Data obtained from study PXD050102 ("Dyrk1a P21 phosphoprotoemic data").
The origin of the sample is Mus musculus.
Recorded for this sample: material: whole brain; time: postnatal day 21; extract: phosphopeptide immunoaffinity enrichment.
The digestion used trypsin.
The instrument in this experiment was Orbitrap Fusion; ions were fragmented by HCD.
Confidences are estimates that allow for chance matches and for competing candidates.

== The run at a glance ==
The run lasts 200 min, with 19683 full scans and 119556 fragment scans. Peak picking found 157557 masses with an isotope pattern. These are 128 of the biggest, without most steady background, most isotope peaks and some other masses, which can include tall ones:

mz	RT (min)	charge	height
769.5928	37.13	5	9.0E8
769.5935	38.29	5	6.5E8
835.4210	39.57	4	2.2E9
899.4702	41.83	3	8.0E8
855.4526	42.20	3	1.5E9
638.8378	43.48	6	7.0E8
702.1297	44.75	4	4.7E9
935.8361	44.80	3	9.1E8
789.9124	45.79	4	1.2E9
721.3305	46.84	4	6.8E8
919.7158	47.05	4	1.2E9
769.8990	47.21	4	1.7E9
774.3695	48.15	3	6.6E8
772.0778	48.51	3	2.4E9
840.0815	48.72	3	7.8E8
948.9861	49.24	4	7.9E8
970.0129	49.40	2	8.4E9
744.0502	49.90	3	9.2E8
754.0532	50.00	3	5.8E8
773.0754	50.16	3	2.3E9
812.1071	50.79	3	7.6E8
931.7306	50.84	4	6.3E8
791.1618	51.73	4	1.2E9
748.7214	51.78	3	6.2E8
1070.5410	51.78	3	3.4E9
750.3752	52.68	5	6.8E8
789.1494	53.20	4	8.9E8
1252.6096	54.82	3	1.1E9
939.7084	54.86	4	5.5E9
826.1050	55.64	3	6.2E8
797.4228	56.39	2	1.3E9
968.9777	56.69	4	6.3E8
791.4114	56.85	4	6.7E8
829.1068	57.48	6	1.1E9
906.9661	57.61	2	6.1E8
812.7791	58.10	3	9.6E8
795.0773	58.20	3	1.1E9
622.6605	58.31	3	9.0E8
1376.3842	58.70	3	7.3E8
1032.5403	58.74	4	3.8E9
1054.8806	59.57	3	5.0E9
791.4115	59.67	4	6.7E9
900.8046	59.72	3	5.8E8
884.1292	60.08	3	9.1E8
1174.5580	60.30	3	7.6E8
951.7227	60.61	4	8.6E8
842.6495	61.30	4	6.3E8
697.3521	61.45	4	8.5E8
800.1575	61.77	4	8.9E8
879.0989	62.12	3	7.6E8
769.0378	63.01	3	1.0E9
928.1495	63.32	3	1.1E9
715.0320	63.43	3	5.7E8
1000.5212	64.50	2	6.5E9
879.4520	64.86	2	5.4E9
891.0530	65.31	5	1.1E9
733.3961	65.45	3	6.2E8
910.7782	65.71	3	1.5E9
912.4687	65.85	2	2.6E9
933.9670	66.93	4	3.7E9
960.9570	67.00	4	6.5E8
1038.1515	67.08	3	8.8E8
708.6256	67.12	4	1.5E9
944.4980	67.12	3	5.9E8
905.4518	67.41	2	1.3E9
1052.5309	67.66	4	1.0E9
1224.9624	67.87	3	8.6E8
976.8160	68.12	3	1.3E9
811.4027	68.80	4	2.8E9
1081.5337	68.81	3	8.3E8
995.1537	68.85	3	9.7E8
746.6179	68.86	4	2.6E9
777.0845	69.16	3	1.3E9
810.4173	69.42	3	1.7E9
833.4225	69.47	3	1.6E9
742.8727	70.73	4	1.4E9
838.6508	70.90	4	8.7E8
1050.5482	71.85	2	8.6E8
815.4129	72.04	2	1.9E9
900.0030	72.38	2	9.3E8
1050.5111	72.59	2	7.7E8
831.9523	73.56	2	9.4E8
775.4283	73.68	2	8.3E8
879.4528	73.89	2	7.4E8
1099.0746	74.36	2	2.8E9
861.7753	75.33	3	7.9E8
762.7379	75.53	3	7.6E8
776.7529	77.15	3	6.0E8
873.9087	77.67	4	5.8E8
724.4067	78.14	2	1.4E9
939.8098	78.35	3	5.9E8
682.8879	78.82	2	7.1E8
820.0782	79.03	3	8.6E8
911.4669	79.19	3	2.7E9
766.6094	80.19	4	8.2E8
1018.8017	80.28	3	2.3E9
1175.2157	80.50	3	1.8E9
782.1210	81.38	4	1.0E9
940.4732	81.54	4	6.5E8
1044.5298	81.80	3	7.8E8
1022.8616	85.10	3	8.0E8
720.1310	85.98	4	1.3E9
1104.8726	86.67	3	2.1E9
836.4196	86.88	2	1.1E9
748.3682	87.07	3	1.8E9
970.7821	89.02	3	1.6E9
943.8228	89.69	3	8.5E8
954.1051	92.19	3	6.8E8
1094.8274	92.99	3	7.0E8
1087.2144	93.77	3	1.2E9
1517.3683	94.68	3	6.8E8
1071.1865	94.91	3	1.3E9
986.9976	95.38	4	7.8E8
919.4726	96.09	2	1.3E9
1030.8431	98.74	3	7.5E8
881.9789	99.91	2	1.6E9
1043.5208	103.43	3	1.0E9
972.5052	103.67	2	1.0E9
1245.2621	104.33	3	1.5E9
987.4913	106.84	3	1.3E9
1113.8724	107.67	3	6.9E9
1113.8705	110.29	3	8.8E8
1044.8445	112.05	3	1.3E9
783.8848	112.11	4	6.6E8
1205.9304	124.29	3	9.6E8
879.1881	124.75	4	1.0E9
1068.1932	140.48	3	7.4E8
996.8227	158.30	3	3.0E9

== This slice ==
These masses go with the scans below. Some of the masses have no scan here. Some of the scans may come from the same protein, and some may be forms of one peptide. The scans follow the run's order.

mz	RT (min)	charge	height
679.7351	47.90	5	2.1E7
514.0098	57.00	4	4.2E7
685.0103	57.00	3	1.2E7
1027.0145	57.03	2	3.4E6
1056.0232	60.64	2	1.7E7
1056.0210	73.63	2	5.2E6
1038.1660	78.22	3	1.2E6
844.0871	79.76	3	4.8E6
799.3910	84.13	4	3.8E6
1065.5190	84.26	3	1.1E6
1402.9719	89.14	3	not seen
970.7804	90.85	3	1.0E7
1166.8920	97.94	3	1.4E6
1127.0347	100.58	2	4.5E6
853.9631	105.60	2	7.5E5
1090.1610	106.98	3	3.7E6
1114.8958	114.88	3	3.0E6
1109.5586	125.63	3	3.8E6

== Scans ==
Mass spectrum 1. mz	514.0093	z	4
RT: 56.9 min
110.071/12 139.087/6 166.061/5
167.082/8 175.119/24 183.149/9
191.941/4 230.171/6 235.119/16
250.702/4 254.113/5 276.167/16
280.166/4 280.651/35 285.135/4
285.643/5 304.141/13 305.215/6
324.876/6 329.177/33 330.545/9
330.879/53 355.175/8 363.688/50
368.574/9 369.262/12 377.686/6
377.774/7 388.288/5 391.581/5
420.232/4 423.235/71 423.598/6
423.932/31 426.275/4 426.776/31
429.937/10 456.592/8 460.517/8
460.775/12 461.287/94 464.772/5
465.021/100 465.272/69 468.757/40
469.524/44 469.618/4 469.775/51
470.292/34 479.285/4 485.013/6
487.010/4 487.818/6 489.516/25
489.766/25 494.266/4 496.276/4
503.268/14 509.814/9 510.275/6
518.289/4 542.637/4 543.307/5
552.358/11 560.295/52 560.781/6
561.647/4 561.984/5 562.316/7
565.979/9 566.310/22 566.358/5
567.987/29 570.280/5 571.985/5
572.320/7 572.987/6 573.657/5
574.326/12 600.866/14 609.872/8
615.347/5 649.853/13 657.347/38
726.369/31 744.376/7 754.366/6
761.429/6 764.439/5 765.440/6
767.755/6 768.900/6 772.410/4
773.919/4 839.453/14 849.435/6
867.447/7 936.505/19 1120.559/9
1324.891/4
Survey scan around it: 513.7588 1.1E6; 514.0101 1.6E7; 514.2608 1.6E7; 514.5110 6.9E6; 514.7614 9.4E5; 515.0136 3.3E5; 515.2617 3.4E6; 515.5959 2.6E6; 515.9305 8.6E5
Interpretation: [+304.2071]-K[+304.2071]DS[+79.9663]PIS[+79.9663]PHFTR
Confidence: 0.99
Lower-ranked matches: none in contention
Protein: Lipopolysaccharide-responsive and beige-like anchor protein (Lrba, Q9ESE1)
Labelled peaks: y1+ = 175.119; y2+ = 276.167; y3+ = 423.235; y4+ = 560.295; y4++ = 280.651; y5+ = 657.347; y5++ = 329.177; b1++ = 369.262; b2++ = 426.776; b3++ = 510.275; b5++ = 615.347; y6-H3PO4+ = 726.369; y6-H3PO4++ = 363.688; y7-H3PO4+ = 839.453; y7-H3PO4++ = 420.232; y8-H3PO4+ = 936.505; y8-H3PO4++ = 468.757; b3-H3PO4++ = 461.287; b4-H3PO4++ = 509.814; b5-H3PO4++ = 566.358; b6-H3PO4++ = 649.853; precursor-H3PO4++++ = 489.516; internal PH = 235.119; internal HF = 285.135; immonium H = 110.071; intact tag = 305.215; precursor-H3PO4++++ isotope = 489.766

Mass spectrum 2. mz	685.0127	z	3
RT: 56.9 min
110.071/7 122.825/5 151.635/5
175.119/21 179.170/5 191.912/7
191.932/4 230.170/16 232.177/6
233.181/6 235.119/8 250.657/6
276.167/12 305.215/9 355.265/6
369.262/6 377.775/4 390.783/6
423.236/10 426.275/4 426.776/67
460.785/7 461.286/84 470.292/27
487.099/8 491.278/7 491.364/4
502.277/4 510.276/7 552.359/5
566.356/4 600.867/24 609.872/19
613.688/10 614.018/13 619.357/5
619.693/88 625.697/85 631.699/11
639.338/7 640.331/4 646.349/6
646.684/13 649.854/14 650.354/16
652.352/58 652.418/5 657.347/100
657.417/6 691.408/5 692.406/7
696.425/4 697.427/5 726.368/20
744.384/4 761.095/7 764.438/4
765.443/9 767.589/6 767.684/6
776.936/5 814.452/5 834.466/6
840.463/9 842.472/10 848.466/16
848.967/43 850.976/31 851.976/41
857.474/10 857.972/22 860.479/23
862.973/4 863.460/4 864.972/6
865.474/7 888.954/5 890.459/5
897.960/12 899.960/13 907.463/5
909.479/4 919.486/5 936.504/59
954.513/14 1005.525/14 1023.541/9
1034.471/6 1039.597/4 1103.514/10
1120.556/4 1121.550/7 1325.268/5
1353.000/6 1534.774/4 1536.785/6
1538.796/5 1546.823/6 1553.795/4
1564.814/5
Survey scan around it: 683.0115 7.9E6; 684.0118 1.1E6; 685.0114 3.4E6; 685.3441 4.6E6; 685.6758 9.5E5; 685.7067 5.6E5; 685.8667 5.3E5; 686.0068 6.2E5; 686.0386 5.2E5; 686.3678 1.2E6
The same neutral mass as scan 1, in a different charge state and at about the same time. The peaks in common include scan 1's b1++, b2++, b3++, y1+, y2+, y3+ and y5+.
Interpretation: [+304.2071]-K[+304.2071]DS[+79.9663]PIS[+79.9663]PHFTR
Confidence: 0.99
Lower-ranked matches: none in contention
Protein: Lipopolysaccharide-responsive and beige-like anchor protein (Lrba, Q9ESE1)
Labelled peaks: y1+ = 175.119; y2+ = 276.167; y3+ = 423.236; y5+ = 657.347; b1++ = 369.262; b2++ = 426.776; b3++ = 510.276; y5-H2O+ = 639.338; y6-H3PO4+ = 726.368; y8-H3PO4+ = 936.504; y9-H3PO4+ = 1103.514; b3-H3PO4++ = 461.286; b5-H3PO4++ = 566.356; b6-H3PO4++ = 649.854; precursor-H3PO4+++ = 652.352; immonium H = 110.071; intact tag = 305.215; b6-H3PO4++ isotope = 650.354

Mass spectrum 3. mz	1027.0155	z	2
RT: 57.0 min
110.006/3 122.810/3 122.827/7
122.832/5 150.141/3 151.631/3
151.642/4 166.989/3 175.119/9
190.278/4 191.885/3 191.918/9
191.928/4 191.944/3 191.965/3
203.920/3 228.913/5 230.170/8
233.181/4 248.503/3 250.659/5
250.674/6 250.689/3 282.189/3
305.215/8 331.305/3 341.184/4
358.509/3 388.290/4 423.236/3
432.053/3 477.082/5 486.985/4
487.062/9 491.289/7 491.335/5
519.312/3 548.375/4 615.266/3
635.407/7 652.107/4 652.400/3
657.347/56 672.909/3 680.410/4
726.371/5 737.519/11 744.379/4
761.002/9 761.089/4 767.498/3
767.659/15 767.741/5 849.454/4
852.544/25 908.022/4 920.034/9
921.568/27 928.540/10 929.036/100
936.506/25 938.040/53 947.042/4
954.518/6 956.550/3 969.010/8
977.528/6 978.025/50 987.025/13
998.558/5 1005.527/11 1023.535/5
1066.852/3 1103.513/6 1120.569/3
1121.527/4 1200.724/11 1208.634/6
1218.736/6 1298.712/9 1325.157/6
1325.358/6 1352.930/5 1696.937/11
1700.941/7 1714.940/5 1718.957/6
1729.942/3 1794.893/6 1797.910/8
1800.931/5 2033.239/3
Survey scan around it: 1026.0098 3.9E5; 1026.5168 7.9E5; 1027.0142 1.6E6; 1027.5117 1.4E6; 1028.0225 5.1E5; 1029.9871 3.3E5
The same neutral mass as scan 2, at another charge and at about the same time. Shared peaks include that scan's y1+, y3+ and y5+.
Interpretation: [+304.2071]-K[+304.2071]DS[+79.9663]PIS[+79.9663]PHFTR
Confidence: 0.99
Lower-ranked matches: none in contention
Protein: Lipopolysaccharide-responsive and beige-like anchor protein (Lrba, Q9ESE1)
Labelled peaks: y1+ = 175.119; y3+ = 423.236; y5+ = 657.347; b1+ = 737.519; b2+ = 852.544; y6-H3PO4+ = 726.371; y8-H3PO4+ = 936.506; y9-H3PO4+ = 1103.513; b3-H3PO4+ = 921.568; b6-H3PO4+ = 1298.712; precursor-H3PO4++ = 978.025; intact tag = 305.215

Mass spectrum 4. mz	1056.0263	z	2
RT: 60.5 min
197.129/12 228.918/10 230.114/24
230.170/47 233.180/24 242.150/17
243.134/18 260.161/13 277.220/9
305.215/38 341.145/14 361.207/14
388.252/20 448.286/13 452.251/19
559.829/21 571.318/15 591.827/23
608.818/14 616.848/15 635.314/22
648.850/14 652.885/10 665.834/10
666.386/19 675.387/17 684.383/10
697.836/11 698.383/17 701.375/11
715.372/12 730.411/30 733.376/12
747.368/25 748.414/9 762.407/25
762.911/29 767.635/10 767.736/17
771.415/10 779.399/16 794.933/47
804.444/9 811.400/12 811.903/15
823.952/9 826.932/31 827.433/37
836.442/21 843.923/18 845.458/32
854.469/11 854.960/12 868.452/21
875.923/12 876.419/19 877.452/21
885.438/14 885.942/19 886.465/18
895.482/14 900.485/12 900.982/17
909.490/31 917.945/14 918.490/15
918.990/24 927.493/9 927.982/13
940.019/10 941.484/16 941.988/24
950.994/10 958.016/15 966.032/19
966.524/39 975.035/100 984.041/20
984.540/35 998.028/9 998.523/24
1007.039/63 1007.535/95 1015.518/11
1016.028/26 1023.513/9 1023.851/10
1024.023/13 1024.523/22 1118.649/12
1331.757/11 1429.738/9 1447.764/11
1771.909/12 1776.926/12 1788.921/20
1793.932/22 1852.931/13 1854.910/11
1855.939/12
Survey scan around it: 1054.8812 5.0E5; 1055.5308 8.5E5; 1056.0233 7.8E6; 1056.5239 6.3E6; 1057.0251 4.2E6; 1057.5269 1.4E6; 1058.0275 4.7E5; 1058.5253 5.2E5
Interpretation: [+304.2071]-M[+15.9949]NS[+79.9663]K[+304.2071]DNVQETQI
Confidence: 0.99
Lower-ranked matches: none in contention
Protein: Leucine-rich repeat-containing protein 4C (Lrrc4c, Q8C031)
Labelled peaks: y2+ = 260.161; y3+ = 361.207; b1+ = 452.251; b6++ = 697.836; b7++ = 747.368; b8++ = 811.400; b9++ = 875.923; y2-H2O+ = 242.150; y2-NH3+ = 243.134; y10-H3PO4+ = 1447.764; b3-H3PO4+ = 635.314; b6-H3PO4++ = 648.850; b7-CH4SO+ = 1429.738; b7-H3PO4++ = 698.383; b8-H3PO4++ = 762.407; b9-H3PO4++ = 826.932; b10-H3PO4++ = 877.452; b11-H3PO4++ = 941.484; precursor-H3PO4++ = 1007.039; precursor-CH4SO++ = 1024.023; intact tag = 305.215; b8-H3PO4++ isotope = 762.911; b8++ isotope = 811.903; b9-H3PO4++ isotope = 827.433; b9++ isotope = 876.419; b11-H3PO4++ isotope = 941.988; precursor-H3PO4++ isotope = 1007.535; precursor-CH4SO++ isotope = 1024.523

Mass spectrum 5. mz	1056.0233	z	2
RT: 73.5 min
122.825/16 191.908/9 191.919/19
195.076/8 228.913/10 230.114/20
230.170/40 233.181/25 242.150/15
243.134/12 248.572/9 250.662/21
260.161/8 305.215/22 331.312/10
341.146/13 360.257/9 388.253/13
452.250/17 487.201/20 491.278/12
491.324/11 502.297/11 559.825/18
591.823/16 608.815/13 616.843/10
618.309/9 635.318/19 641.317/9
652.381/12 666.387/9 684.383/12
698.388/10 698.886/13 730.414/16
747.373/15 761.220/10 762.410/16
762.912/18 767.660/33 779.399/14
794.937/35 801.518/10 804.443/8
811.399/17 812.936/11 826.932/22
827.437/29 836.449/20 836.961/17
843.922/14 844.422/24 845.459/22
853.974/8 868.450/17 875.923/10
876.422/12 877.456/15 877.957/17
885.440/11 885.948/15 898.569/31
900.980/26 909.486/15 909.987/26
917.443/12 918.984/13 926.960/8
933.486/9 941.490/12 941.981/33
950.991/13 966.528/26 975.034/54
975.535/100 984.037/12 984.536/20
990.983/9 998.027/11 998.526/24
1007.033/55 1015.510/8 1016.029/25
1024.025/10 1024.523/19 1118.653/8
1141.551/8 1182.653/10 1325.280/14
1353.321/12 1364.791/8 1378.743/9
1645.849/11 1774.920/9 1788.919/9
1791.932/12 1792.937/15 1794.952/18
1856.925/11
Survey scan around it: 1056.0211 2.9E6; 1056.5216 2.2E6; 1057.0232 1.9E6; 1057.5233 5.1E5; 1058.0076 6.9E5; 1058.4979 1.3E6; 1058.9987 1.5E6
The same precursor as scan 4, but 13 min later. Shared peaks include scan 4's b1+, b7++, b8++, b9++ and y2+.
Interpretation: [+304.2071]-M[+15.9949]NS[+79.9663]K[+304.2071]DNVQETQI
Confidence: 0.99
Lower-ranked matches: none in contention
Protein: Leucine-rich repeat-containing protein 4C (Lrrc4c, Q8C031)
Labelled peaks: y2+ = 260.161; y5+ = 618.309; y9+ = 1378.743; b1+ = 452.250; b7++ = 747.373; b8++ = 811.399; b9++ = 875.923; y2-H2O+ = 242.150; y2-NH3+ = 243.134; b2-CH4SO+ = 502.297; b3-H3PO4+ = 635.318; b5-H3PO4+ = 1182.653; b7-H3PO4++ = 698.388; b8-H3PO4++ = 762.410; b9-H3PO4++ = 826.932; b10-H3PO4++ = 877.456; b10-H2O++ = 917.443; b11-H3PO4++ = 941.490; precursor-H3PO4++ = 1007.033; precursor-CH4SO++ = 1024.025; intact tag = 305.215; b7-H3PO4++ isotope = 698.886; b8-H3PO4++ isotope = 762.912; b9-H3PO4++ isotope = 827.437; b9++ isotope = 876.422; b10-H3PO4++ isotope = 877.957; precursor-CH4SO++ isotope = 1024.523

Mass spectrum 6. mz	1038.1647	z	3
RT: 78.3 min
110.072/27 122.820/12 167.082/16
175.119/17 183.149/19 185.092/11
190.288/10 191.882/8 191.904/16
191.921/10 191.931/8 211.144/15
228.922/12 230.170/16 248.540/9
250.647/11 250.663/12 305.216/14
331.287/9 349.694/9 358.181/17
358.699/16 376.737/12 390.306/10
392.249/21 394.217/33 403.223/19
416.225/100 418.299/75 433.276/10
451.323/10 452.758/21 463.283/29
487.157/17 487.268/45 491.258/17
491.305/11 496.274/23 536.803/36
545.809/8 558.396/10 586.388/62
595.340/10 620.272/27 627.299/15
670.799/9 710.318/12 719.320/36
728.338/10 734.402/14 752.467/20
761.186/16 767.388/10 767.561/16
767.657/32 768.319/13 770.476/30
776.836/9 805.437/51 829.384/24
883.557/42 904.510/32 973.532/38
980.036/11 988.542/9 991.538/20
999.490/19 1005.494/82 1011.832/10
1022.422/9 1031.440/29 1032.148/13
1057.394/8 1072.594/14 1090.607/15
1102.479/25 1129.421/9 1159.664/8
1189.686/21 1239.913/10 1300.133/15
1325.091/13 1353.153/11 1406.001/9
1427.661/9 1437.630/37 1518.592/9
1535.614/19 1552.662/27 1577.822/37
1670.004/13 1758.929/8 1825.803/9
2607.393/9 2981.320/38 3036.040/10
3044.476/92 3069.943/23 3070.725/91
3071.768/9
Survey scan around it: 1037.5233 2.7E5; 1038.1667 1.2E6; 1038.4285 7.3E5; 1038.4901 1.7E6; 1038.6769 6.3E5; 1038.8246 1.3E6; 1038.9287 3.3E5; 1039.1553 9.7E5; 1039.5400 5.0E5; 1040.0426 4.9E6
Interpretation: [+304.2071]-SAPSSAVSVVSSVDPTHASDTGGES[+79.9663]PGSR
Confidence: 0.98
Lower-ranked matches: none in contention
Protein: Lipopolysaccharide-responsive and beige-like anchor protein (Lrba, Q9ESE1)
Labelled peaks: y1+ = 175.119; y4+ = 416.225; y11+ = 1129.421; y15+ = 1535.614; y15++ = 768.319; b1+ = 392.249; b2+ = 463.283; b5+ = 734.402; b6+ = 805.437; b7+ = 904.510; b8+ = 991.538; b9+ = 1090.607; b10+ = 1189.686; b14+ = 1577.822; y8-H3PO4+ = 728.338; y9-H3PO4+ = 829.384; y11-H3PO4+ = 1031.440; y12-H3PO4+ = 1102.479; y13-H3PO4++ = 620.272; y14-H3PO4++ = 670.799; y15-H3PO4+ = 1437.630; y15-NH3+ = 1518.592; y15-H3PO4++ = 719.320; y16-H3PO4+ = 1552.662; y16-H3PO4++ = 776.836; y19-H3PO4+ = 1825.803; b8-H2O+ = 973.532; b9-H2O+ = 1072.594; b25-H3PO4++ = 1300.133; precursor-H3PO4+++ = 1005.494; precursor-H2O+++ = 1032.148; immonium H = 110.072; intact tag = 305.216

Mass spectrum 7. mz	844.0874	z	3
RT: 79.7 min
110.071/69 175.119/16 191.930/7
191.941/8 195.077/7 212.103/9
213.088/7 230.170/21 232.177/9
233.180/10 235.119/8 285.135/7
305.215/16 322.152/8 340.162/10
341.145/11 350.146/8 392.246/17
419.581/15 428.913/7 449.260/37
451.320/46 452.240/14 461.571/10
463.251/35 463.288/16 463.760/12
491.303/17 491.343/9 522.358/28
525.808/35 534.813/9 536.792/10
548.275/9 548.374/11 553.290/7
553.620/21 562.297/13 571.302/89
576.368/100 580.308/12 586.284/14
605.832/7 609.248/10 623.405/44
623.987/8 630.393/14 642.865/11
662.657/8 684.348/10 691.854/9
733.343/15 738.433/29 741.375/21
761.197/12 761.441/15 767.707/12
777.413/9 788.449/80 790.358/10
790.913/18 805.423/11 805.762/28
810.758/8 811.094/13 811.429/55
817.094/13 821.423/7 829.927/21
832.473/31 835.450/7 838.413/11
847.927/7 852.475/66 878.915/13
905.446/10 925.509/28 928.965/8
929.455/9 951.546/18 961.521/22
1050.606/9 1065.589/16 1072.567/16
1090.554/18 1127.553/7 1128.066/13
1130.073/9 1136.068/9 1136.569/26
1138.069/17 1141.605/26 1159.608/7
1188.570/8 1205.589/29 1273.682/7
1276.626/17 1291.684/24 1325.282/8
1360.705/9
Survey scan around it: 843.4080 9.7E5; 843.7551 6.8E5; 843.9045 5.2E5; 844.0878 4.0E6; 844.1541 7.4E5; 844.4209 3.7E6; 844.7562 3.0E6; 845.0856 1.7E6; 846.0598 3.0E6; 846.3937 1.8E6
Interpretation: [+304.2071]-SALPDHFS[+79.9663]PENVNDTAK[+304.2071]
Confidence: 0.99
Lower-ranked matches: none in contention
Protein: VPS35 endosomal protein-sorting factor-like (Vps35l, Q8BWQ6)
Labelled peaks: y1+ = 451.320; y2+ = 522.358; y3+ = 623.405; y4+ = 738.433; y5+ = 852.475; y6+ = 951.546; y7+ = 1065.589; y9+ = 1291.684; b1+ = 392.246; b2+ = 463.288; b3+ = 576.368; b5+ = 788.449; b6+ = 925.509; b7++ = 536.792; b10++ = 733.343; b11++ = 790.358; y5-NH3+ = 835.450; y9-H2O+ = 1273.682; y10-H3PO4+ = 1360.705; y14-H3PO4++ = 928.965; b8-H3PO4+ = 1141.605; b8-H3PO4++ = 571.302; b10-H3PO4++ = 684.348; b11-H3PO4++ = 741.375; b12-H3PO4++ = 790.913; b13-H3PO4++ = 847.927; b14-H3PO4++ = 905.446; a3+ = 548.374; precursor-H3PO4+++ = 811.429; precursor-NH3+++ = 838.413; internal PD = 213.088; internal HF = 285.135; internal PEN = 341.145; internal PDH = 350.146; immonium H = 110.071; intact tag = 305.215

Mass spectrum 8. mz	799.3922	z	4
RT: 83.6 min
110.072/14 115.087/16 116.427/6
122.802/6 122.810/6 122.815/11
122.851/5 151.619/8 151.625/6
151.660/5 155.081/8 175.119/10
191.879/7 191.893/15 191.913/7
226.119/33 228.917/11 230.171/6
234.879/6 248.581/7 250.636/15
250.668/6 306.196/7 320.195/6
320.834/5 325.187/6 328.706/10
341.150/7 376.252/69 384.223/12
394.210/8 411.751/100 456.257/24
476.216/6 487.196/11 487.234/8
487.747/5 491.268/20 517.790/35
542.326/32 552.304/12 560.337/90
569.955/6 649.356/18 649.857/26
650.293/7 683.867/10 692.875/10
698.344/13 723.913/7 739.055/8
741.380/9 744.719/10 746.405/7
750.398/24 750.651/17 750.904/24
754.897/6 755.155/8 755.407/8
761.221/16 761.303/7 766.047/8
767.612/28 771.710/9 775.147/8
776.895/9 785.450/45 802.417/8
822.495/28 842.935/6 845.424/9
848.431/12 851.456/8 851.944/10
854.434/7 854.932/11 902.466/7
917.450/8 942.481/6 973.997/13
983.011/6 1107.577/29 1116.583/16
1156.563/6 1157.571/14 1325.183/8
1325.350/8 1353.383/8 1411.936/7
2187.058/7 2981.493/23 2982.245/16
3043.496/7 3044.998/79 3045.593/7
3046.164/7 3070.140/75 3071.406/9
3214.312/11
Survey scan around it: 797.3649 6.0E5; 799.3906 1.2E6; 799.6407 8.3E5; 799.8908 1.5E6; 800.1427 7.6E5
Interpretation: [+304.2071]-APSPQPGLGS[+79.9663]IHADSPPS[+79.9663]PDPIRPPSR
Confidence: 0.85
Lower-ranked matches: none in contention
Protein: Delphilin (Grid2ip, Q0QWG9)
Labelled peaks: y1+ = 175.119; y4+ = 456.257; y7+ = 822.495; y7++ = 411.751; y9++ = 517.790; y12++ = 698.344; b1+ = 376.252; b3+ = 560.337; b5+ = 785.450; y10-H3PO4++ = 552.304; y12-H3PO4++ = 649.356; y13-H3PO4++ = 692.875; y16-H3PO4++ = 854.434; y22-H3PO4++ = 1156.563; b3-H2O+ = 542.326; b15-H3PO4++ = 851.456; internal PGLG = 325.187; immonium H = 110.072; y12-H3PO4++ isotope = 649.857; y16-H3PO4++ isotope = 854.932

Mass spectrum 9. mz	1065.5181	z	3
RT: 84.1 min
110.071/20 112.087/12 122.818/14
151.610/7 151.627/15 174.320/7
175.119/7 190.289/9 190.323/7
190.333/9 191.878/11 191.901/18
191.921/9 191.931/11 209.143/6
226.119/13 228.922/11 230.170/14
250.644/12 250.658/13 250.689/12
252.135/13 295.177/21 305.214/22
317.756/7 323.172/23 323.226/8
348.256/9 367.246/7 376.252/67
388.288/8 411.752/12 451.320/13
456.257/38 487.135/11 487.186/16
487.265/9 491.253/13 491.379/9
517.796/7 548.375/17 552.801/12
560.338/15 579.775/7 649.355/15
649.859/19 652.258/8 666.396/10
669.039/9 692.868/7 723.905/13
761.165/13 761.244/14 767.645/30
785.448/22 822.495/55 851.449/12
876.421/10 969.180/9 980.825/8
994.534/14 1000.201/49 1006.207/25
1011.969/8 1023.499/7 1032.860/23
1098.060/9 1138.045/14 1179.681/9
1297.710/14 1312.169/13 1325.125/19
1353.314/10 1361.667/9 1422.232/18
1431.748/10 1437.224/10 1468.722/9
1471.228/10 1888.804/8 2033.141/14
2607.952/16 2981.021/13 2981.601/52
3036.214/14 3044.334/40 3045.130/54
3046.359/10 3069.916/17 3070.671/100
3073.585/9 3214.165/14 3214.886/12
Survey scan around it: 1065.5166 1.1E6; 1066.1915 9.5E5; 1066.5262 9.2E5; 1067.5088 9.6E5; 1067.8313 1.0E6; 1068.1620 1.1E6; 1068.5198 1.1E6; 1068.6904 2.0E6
Same neutral mass as scan 8, at another charge and at about the same time. A modification may sit on another residue here, which would move the fragments between the two sites. Shared peaks include scan 8's b1+, b3+, b5+, y1+, y4+, y7+, y7++ and y9++.
Interpretation: [+304.2071]-APSPQPGLGSIHADS[+79.9663]PPS[+79.9663]PDPIRPPSR
Confidence: 0.65
Lower-ranked matches: [+304.2071]-APSPQPGLGS[+79.9663]IHADSPPS[+79.9663]PDPIRPPSR (0.20)
Protein: Delphilin (Grid2ip, Q0QWG9)
Labelled peaks under the best match: y1+ = 175.119; y4+ = 456.257; y7+ = 822.495; y7++ = 411.752; y9++ = 517.796; b1+ = 376.252; b3+ = 560.338; b5+ = 785.448; b12++ = 723.905; y12-H3PO4+ = 1297.710; y12-H3PO4++ = 649.355; b15-H3PO4++ = 851.449; b20-H3PO4++ = 1138.045; a1+ = 348.256; precursor-H3PO4+++ = 1032.860; internal PQP = 323.172; internal PIR = 367.246; immonium H = 110.071; immonium R-NH3 = 112.087; intact tag = 305.214; y12-H3PO4++ isotope = 649.859

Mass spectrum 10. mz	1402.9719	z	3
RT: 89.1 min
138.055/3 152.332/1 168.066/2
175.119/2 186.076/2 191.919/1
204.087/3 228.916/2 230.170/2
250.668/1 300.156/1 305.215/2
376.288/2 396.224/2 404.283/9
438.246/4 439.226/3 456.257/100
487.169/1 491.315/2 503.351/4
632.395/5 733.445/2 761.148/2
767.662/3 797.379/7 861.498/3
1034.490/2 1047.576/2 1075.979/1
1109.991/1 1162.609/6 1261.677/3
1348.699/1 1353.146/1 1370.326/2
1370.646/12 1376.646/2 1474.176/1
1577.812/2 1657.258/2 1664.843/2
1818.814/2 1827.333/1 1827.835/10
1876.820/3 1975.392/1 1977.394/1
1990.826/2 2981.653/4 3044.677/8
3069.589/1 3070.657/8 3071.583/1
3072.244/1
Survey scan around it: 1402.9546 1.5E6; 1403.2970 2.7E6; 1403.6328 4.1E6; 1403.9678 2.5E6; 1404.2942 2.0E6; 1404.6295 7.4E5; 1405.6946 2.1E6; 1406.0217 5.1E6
Interpretation: [+304.2071]-VVETQWDVSSAASPESPEEC[+57.0215]ARPEEPAS[+79.9663]PEDPPSR
Confidence: 0.90
Lower-ranked matches: [+304.2071]-VVETQWDVSSAASPES[+79.9663]PEEC[+57.0215]ARPEEPASPEDPPSR (0.05)
Protein: Kelch repeat and BTB domain-containing protein 11 (Kbtbd11, Q8BNW9)
Labelled peaks under the best match: y1+ = 175.119; y4+ = 456.257; y7+ = 797.379; b1+ = 404.283; b2+ = 503.351; b3+ = 632.395; b4+ = 733.445; b5+ = 861.498; b6+ = 1047.576; b7+ = 1162.609; b8+ = 1261.677; b9+ = 1348.699; b12+ = 1577.812; b13+ = 1664.843; b30++ = 1818.814; y4-H2O+ = 438.246; y4-NH3+ = 439.226; y10-H3PO4+ = 1034.490; y20-H3PO4++ = 1109.991; b31-H3PO4++ = 1827.333; a1+ = 376.288; intact tag = 305.215

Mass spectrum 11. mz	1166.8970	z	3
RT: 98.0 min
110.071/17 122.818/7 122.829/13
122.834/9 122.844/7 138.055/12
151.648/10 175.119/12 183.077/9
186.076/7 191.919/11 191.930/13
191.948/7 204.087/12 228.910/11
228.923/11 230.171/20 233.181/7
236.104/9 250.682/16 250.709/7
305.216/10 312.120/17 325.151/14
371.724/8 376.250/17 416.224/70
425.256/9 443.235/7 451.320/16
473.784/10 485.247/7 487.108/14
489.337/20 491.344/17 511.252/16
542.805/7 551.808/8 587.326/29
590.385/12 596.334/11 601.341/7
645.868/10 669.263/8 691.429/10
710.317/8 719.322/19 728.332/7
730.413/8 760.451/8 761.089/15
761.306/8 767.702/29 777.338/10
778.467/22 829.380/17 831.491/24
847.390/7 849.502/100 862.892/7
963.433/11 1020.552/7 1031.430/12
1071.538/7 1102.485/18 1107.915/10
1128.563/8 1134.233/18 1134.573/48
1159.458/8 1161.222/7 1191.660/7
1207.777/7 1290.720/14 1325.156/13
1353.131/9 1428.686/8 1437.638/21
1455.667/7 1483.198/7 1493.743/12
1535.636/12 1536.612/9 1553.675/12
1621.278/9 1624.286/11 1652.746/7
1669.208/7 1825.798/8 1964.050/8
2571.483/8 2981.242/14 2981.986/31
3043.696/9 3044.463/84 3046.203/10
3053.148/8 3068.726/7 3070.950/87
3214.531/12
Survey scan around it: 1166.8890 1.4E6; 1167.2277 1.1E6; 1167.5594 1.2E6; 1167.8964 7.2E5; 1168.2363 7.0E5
Against scan 6, the neutral mass is about 386.20 Da heavier. The peaks in common include scan 6's y1+, y4+ and y15+. Moved by the same mass: scan 6's b6+ to 1191.660 (b10+ here), b7+ to 1290.720 (b11+ here), b14+ to 1964.050 (b18+ here).
Interpretation: [+304.2071]-ALTTSAPSSAVSVVSSVDPTHASDTGGES[+79.9663]PGSR
Confidence: 0.98
Lower-ranked matches: none in contention
Protein: Lipopolysaccharide-responsive and beige-like anchor protein (Lrba, Q9ESE1)
Labelled peaks: y1+ = 175.119; y4+ = 416.224; y13++ = 669.263; y15+ = 1535.636; b1+ = 376.250; b2+ = 489.337; b3+ = 590.385; b4+ = 691.429; b5+ = 778.467; b6+ = 849.502; b10+ = 1191.660; b11+ = 1290.720; b18+ = 1964.050; y5-H3PO4+ = 485.247; y8-H3PO4+ = 728.332; y9-H3PO4+ = 829.380; y11-H3PO4+ = 1031.430; y12-H3PO4+ = 1102.485; y15-H3PO4+ = 1437.638; y15-H3PO4++ = 719.322; y19-H3PO4+ = 1825.798; b5-H2O+ = 760.451; b6-H2O+ = 831.491; precursor-H3PO4+++ = 1134.233; precursor-NH3+++ = 1161.222; immonium H = 110.071; intact tag = 305.216; precursor-H3PO4+++ isotope = 1134.573

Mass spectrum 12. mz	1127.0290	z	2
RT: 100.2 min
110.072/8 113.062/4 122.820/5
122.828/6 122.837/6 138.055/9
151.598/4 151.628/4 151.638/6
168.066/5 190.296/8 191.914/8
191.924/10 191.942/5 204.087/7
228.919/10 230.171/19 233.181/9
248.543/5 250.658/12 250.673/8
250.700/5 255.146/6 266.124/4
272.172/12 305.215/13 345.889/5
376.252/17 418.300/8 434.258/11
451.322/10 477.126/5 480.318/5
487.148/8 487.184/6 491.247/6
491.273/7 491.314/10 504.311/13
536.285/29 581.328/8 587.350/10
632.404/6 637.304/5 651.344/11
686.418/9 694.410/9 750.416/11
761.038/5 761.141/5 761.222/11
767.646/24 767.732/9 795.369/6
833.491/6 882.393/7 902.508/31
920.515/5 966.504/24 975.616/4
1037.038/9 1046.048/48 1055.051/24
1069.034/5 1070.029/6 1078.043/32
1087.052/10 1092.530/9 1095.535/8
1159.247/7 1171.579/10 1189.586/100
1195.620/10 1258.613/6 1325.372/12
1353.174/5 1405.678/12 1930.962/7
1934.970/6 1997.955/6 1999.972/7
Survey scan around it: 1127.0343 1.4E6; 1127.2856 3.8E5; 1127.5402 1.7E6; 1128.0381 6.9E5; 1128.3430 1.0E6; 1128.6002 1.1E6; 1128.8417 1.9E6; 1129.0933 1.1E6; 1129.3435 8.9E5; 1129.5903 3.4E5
Interpretation: [+304.2071]-AQM[+15.9949]VFS[+79.9663]PPLSGSDTYPR
Confidence: 0.99
Lower-ranked matches: none in contention
Protein: Serine/threonine-protein kinase PAK 5 (Pak5, Q8C015)
Labelled peaks: y2+ = 272.172; y4+ = 536.285; y7+ = 795.369; y8+ = 882.393; y10+ = 1092.530; y11+ = 1189.586; b1+ = 376.252; b2+ = 504.311; b3+ = 651.344; b4+ = 750.416; y2-NH3+ = 255.146; y11-H2O+ = 1171.579; y12-H3PO4+ = 1258.613; y13-H3PO4+ = 1405.678; b3-CH4SO+ = 587.350; b4-CH4SO+ = 686.418; b5-CH4SO+ = 833.491; b6-H3PO4+ = 966.504; precursor-H3PO4++ = 1078.043; intact tag = 305.215

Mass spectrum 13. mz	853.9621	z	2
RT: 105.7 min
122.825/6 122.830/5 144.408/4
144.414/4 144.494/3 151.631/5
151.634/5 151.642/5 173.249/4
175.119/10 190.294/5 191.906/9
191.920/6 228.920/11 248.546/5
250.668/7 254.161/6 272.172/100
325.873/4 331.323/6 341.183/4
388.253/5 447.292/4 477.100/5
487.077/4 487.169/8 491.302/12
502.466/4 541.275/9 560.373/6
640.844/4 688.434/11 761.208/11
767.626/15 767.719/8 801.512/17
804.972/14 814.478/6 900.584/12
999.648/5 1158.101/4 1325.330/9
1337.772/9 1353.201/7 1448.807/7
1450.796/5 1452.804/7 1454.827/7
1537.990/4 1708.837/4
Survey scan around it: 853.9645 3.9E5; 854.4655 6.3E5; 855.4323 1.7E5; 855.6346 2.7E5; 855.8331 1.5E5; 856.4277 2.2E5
Interpretation: [+304.2071]-AALQLVVS[+79.9663]PGDPR
Confidence: 0.99
Lower-ranked matches: none in contention
Protein: Serine/threonine-protein kinase PAK 5 (Pak5, Q8C015)
Labelled peaks: y1+ = 175.119; y2+ = 272.172; y5+ = 541.275; b2+ = 447.292; b3+ = 560.373; b4+ = 688.434; b5+ = 801.512; b6+ = 900.584; b7+ = 999.648; y2-H2O+ = 254.161; b11-H3PO4+ = 1337.772; precursor-H3PO4++ = 804.972

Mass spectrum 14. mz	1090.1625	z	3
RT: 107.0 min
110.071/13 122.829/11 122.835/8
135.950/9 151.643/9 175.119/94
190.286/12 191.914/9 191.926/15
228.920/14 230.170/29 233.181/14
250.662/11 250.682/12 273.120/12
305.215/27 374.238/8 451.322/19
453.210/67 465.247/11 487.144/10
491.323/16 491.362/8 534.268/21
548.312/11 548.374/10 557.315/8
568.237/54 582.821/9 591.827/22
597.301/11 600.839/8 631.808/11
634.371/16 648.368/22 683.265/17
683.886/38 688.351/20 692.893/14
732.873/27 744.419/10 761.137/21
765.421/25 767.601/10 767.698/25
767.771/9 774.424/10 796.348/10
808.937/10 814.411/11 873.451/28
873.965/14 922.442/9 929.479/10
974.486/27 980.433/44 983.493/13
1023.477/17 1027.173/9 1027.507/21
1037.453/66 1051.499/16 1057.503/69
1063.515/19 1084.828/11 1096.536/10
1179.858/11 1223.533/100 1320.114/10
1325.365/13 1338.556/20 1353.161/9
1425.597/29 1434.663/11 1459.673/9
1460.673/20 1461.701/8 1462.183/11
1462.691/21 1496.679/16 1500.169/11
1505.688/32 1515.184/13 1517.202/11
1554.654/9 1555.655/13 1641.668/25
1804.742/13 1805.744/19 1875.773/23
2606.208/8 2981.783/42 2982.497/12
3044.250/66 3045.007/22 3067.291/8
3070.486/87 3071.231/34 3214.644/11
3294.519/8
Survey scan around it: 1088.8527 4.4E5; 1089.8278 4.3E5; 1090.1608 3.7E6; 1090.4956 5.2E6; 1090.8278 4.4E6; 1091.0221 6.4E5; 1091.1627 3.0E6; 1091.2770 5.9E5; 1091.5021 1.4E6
Interpretation: [+304.2071]-C[+57.0215]S[+79.9663]K[+304.2071]ESLAYSESDWGPSLDDYDR
Confidence: 0.95
Lower-ranked matches: none in contention
Protein: Serine/threonine-protein kinase PAK 5 (Pak5, Q8C015)
Labelled peaks: y1+ = 175.119; y3+ = 453.210; y4+ = 568.237; y5+ = 683.265; y6+ = 796.348; y8+ = 980.433; y9+ = 1037.453; y10+ = 1223.533; y11+ = 1338.556; y12+ = 1425.597; y13+ = 1554.654; y14+ = 1641.668; y15+ = 1804.742; y16+ = 1875.773; b1+ = 465.247; b4++ = 597.301; b7++ = 732.873; b8++ = 814.411; b10++ = 922.442; b12++ = 1023.477; y2-NH3+ = 273.120; b2-H3PO4+ = 534.268; b4-H3PO4++ = 548.312; b5-H3PO4++ = 591.827; b5-H2O++ = 631.808; b6-H3PO4++ = 648.368; b6-H2O++ = 688.351; b7-H3PO4++ = 683.886; b8-H3PO4++ = 765.421; b9-H3PO4++ = 808.937; b10-H3PO4++ = 873.451; b12-H3PO4++ = 974.486; precursor-H3PO4+++ = 1057.503; intact tag = 305.215; y13+ isotope = 1555.655; y15+ isotope = 1805.744

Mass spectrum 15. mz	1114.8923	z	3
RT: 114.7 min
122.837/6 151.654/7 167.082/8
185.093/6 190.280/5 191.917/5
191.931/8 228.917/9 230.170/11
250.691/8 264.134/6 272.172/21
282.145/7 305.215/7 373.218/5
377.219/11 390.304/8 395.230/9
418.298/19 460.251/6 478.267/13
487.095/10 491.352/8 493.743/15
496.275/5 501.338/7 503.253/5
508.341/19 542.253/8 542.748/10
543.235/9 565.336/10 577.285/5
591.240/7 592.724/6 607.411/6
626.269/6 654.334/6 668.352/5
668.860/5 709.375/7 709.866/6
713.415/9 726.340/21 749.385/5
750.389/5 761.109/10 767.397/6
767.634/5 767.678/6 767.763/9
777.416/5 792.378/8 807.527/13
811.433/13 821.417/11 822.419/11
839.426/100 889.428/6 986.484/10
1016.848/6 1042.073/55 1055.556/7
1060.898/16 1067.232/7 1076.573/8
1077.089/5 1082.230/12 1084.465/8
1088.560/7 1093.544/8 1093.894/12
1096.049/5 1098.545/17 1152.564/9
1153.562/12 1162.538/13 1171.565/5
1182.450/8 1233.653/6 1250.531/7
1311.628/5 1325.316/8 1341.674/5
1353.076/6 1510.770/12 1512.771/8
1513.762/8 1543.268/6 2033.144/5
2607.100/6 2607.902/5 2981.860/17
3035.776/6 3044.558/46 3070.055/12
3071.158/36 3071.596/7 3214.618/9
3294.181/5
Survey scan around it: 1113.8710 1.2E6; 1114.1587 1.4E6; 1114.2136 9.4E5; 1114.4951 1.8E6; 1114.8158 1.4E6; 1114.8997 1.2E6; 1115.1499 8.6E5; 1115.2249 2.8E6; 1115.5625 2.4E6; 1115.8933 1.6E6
Interpretation: [+304.2071]-IM[+15.9949]PDSNDS[+79.9663]PPAEREPGEVVDSLVGK[+304.2071]
Confidence: 0.80
Lower-ranked matches: [+304.2071]-IM[+15.9949]PDS[+79.9663]NDSPPAEREPGEVVDSLVGK[+304.2071] (0.10)
Protein: Spindlin-1 (Spin1, Q61142)
Labelled peaks under the best match: y2+ = 508.341; y3+ = 607.411; y5+ = 807.527; y17++ = 1042.073; b1+ = 418.298; b2+ = 565.336; b4+ = 777.416; b2-CH4SO+ = 501.338; b4-CH4SO+ = 713.415; b8-H3PO4+ = 1162.538; a1+ = 390.304; precursor-H3PO4+++ = 1082.230; intact tag = 305.215

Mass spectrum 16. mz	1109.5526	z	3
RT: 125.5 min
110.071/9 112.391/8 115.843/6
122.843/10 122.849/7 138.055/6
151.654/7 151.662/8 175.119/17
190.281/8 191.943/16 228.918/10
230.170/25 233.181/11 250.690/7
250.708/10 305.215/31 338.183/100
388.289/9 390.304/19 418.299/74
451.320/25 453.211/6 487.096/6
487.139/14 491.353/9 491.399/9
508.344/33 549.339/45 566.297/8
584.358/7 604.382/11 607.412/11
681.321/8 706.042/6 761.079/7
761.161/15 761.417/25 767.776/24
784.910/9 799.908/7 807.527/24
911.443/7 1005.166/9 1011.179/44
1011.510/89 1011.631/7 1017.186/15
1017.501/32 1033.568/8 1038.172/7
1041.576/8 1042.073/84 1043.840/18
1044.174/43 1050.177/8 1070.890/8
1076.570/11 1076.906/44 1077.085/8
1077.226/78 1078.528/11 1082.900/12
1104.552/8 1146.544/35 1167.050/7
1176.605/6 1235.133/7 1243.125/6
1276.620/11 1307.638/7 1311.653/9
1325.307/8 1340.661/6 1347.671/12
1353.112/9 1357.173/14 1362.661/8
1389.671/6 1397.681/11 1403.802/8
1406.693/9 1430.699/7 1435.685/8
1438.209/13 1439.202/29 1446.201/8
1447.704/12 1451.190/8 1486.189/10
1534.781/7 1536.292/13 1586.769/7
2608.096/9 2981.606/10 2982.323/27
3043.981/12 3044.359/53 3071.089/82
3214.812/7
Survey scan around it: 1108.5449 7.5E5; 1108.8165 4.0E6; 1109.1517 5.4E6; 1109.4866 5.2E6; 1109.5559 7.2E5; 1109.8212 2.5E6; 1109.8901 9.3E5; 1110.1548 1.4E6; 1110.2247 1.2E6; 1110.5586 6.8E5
Interpretation: [+304.2071]-IMPDSNDS[+79.9663]PPAEREPGEVVDSLVGK[+304.2071]
Confidence: 0.75
Lower-ranked matches: [+304.2071]-IMPDS[+79.9663]NDSPPAEREPGEVVDSLVGK[+304.2071] (0.20)
Protein: Spindlin-1 (Spin1, Q61142)
Labelled peaks under the best match: y1+ = 451.320; y2+ = 508.344; y3+ = 607.412; y5+ = 807.527; y11+ = 1403.802; y17++ = 1042.073; y23++ = 1389.671; b1+ = 418.299; b2+ = 549.339; b4+ = 761.417; y17-NH3++ = 1033.568; y18-H3PO4++ = 1076.570; b8-H3PO4+ = 1146.544; b10-H3PO4+ = 1340.661; b22-H3PO4++ = 1311.653; a1+ = 390.304; precursor-H3PO4+++ = 1076.906; intact tag = 305.215

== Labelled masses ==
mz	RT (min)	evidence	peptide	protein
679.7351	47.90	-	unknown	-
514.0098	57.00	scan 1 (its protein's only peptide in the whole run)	[+304.2071]-K[+304.2071]DS[+79.9663]PIS[+79.9663]PHFTR	Lrba (rests on one peptide)
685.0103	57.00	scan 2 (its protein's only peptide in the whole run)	[+304.2071]-K[+304.2071]DS[+79.9663]PIS[+79.9663]PHFTR	Lrba (rests on one peptide)
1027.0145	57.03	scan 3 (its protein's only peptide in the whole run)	[+304.2071]-K[+304.2071]DS[+79.9663]PIS[+79.9663]PHFTR	Lrba (rests on one peptide)
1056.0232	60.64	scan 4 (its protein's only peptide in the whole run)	[+304.2071]-M[+15.9949]NS[+79.9663]K[+304.2071]DNVQETQI	Lrrc4c (rests on one peptide)
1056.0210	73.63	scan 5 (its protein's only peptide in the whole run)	[+304.2071]-M[+15.9949]NS[+79.9663]K[+304.2071]DNVQETQI	Lrrc4c (rests on one peptide)
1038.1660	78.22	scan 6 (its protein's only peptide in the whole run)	[+304.2071]-SAPSSAVSVVSSVDPTHASDTGGES[+79.9663]PGSR	Lrba (rests on one peptide)
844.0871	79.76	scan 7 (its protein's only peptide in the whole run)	[+304.2071]-SALPDHFS[+79.9663]PENVNDTAK[+304.2071]	Vps35l (rests on one peptide)
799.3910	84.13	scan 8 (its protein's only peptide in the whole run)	[+304.2071]-APSPQPGLGS[+79.9663]IHADSPPS[+79.9663]PDPIRPPSR	Grid2ip (rests on one peptide)
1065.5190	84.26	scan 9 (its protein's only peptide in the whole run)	[+304.2071]-APSPQPGLGSIHADS[+79.9663]PPS[+79.9663]PDPIRPPSR (site uncertain)	Grid2ip (rests on one peptide)
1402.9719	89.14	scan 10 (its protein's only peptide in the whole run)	[+304.2071]-VVETQWDVSSAASPESPEEC[+57.0215]ARPEEPAS[+79.9663]PEDPPSR (site uncertain)	Kbtbd11 (rests on one peptide)
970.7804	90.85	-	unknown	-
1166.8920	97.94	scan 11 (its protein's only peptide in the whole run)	[+304.2071]-ALTTSAPSSAVSVVSSVDPTHASDTGGES[+79.9663]PGSR	Lrba (rests on one peptide)
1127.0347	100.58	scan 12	[+304.2071]-AQM[+15.9949]VFS[+79.9663]PPLSGSDTYPR	Pak5
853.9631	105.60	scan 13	[+304.2071]-AALQLVVS[+79.9663]PGDPR	Pak5
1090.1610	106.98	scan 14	[+304.2071]-C[+57.0215]S[+79.9663]K[+304.2071]ESLAYSESDWGPSLDDYDR	Pak5
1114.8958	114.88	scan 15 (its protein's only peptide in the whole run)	[+304.2071]-IM[+15.9949]PDSNDS[+79.9663]PPAEREPGEVVDSLVGK[+304.2071] (site uncertain)	Spin1 (rests on one peptide)
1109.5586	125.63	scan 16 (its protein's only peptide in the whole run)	[+304.2071]-IMPDSNDS[+79.9663]PPAEREPGEVVDSLVGK[+304.2071] (site uncertain)	Spin1 (rests on one peptide)

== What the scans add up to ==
- Scans 1, 2, 3, 6 and 11: 3 peptides of Lipopolysaccharide-responsive and beige-like anchor protein (Lrba, Q9ESE1). These scans cover residues 977-987 and 1742-1774 of its 2856 residues.
- Scans 12, 13 and 14: 3 peptides of Serine/threonine-protein kinase PAK 5 (Pak5, Q8C015). These scans cover residues 245-266, 336-352 and 434-446 of its 719 residues.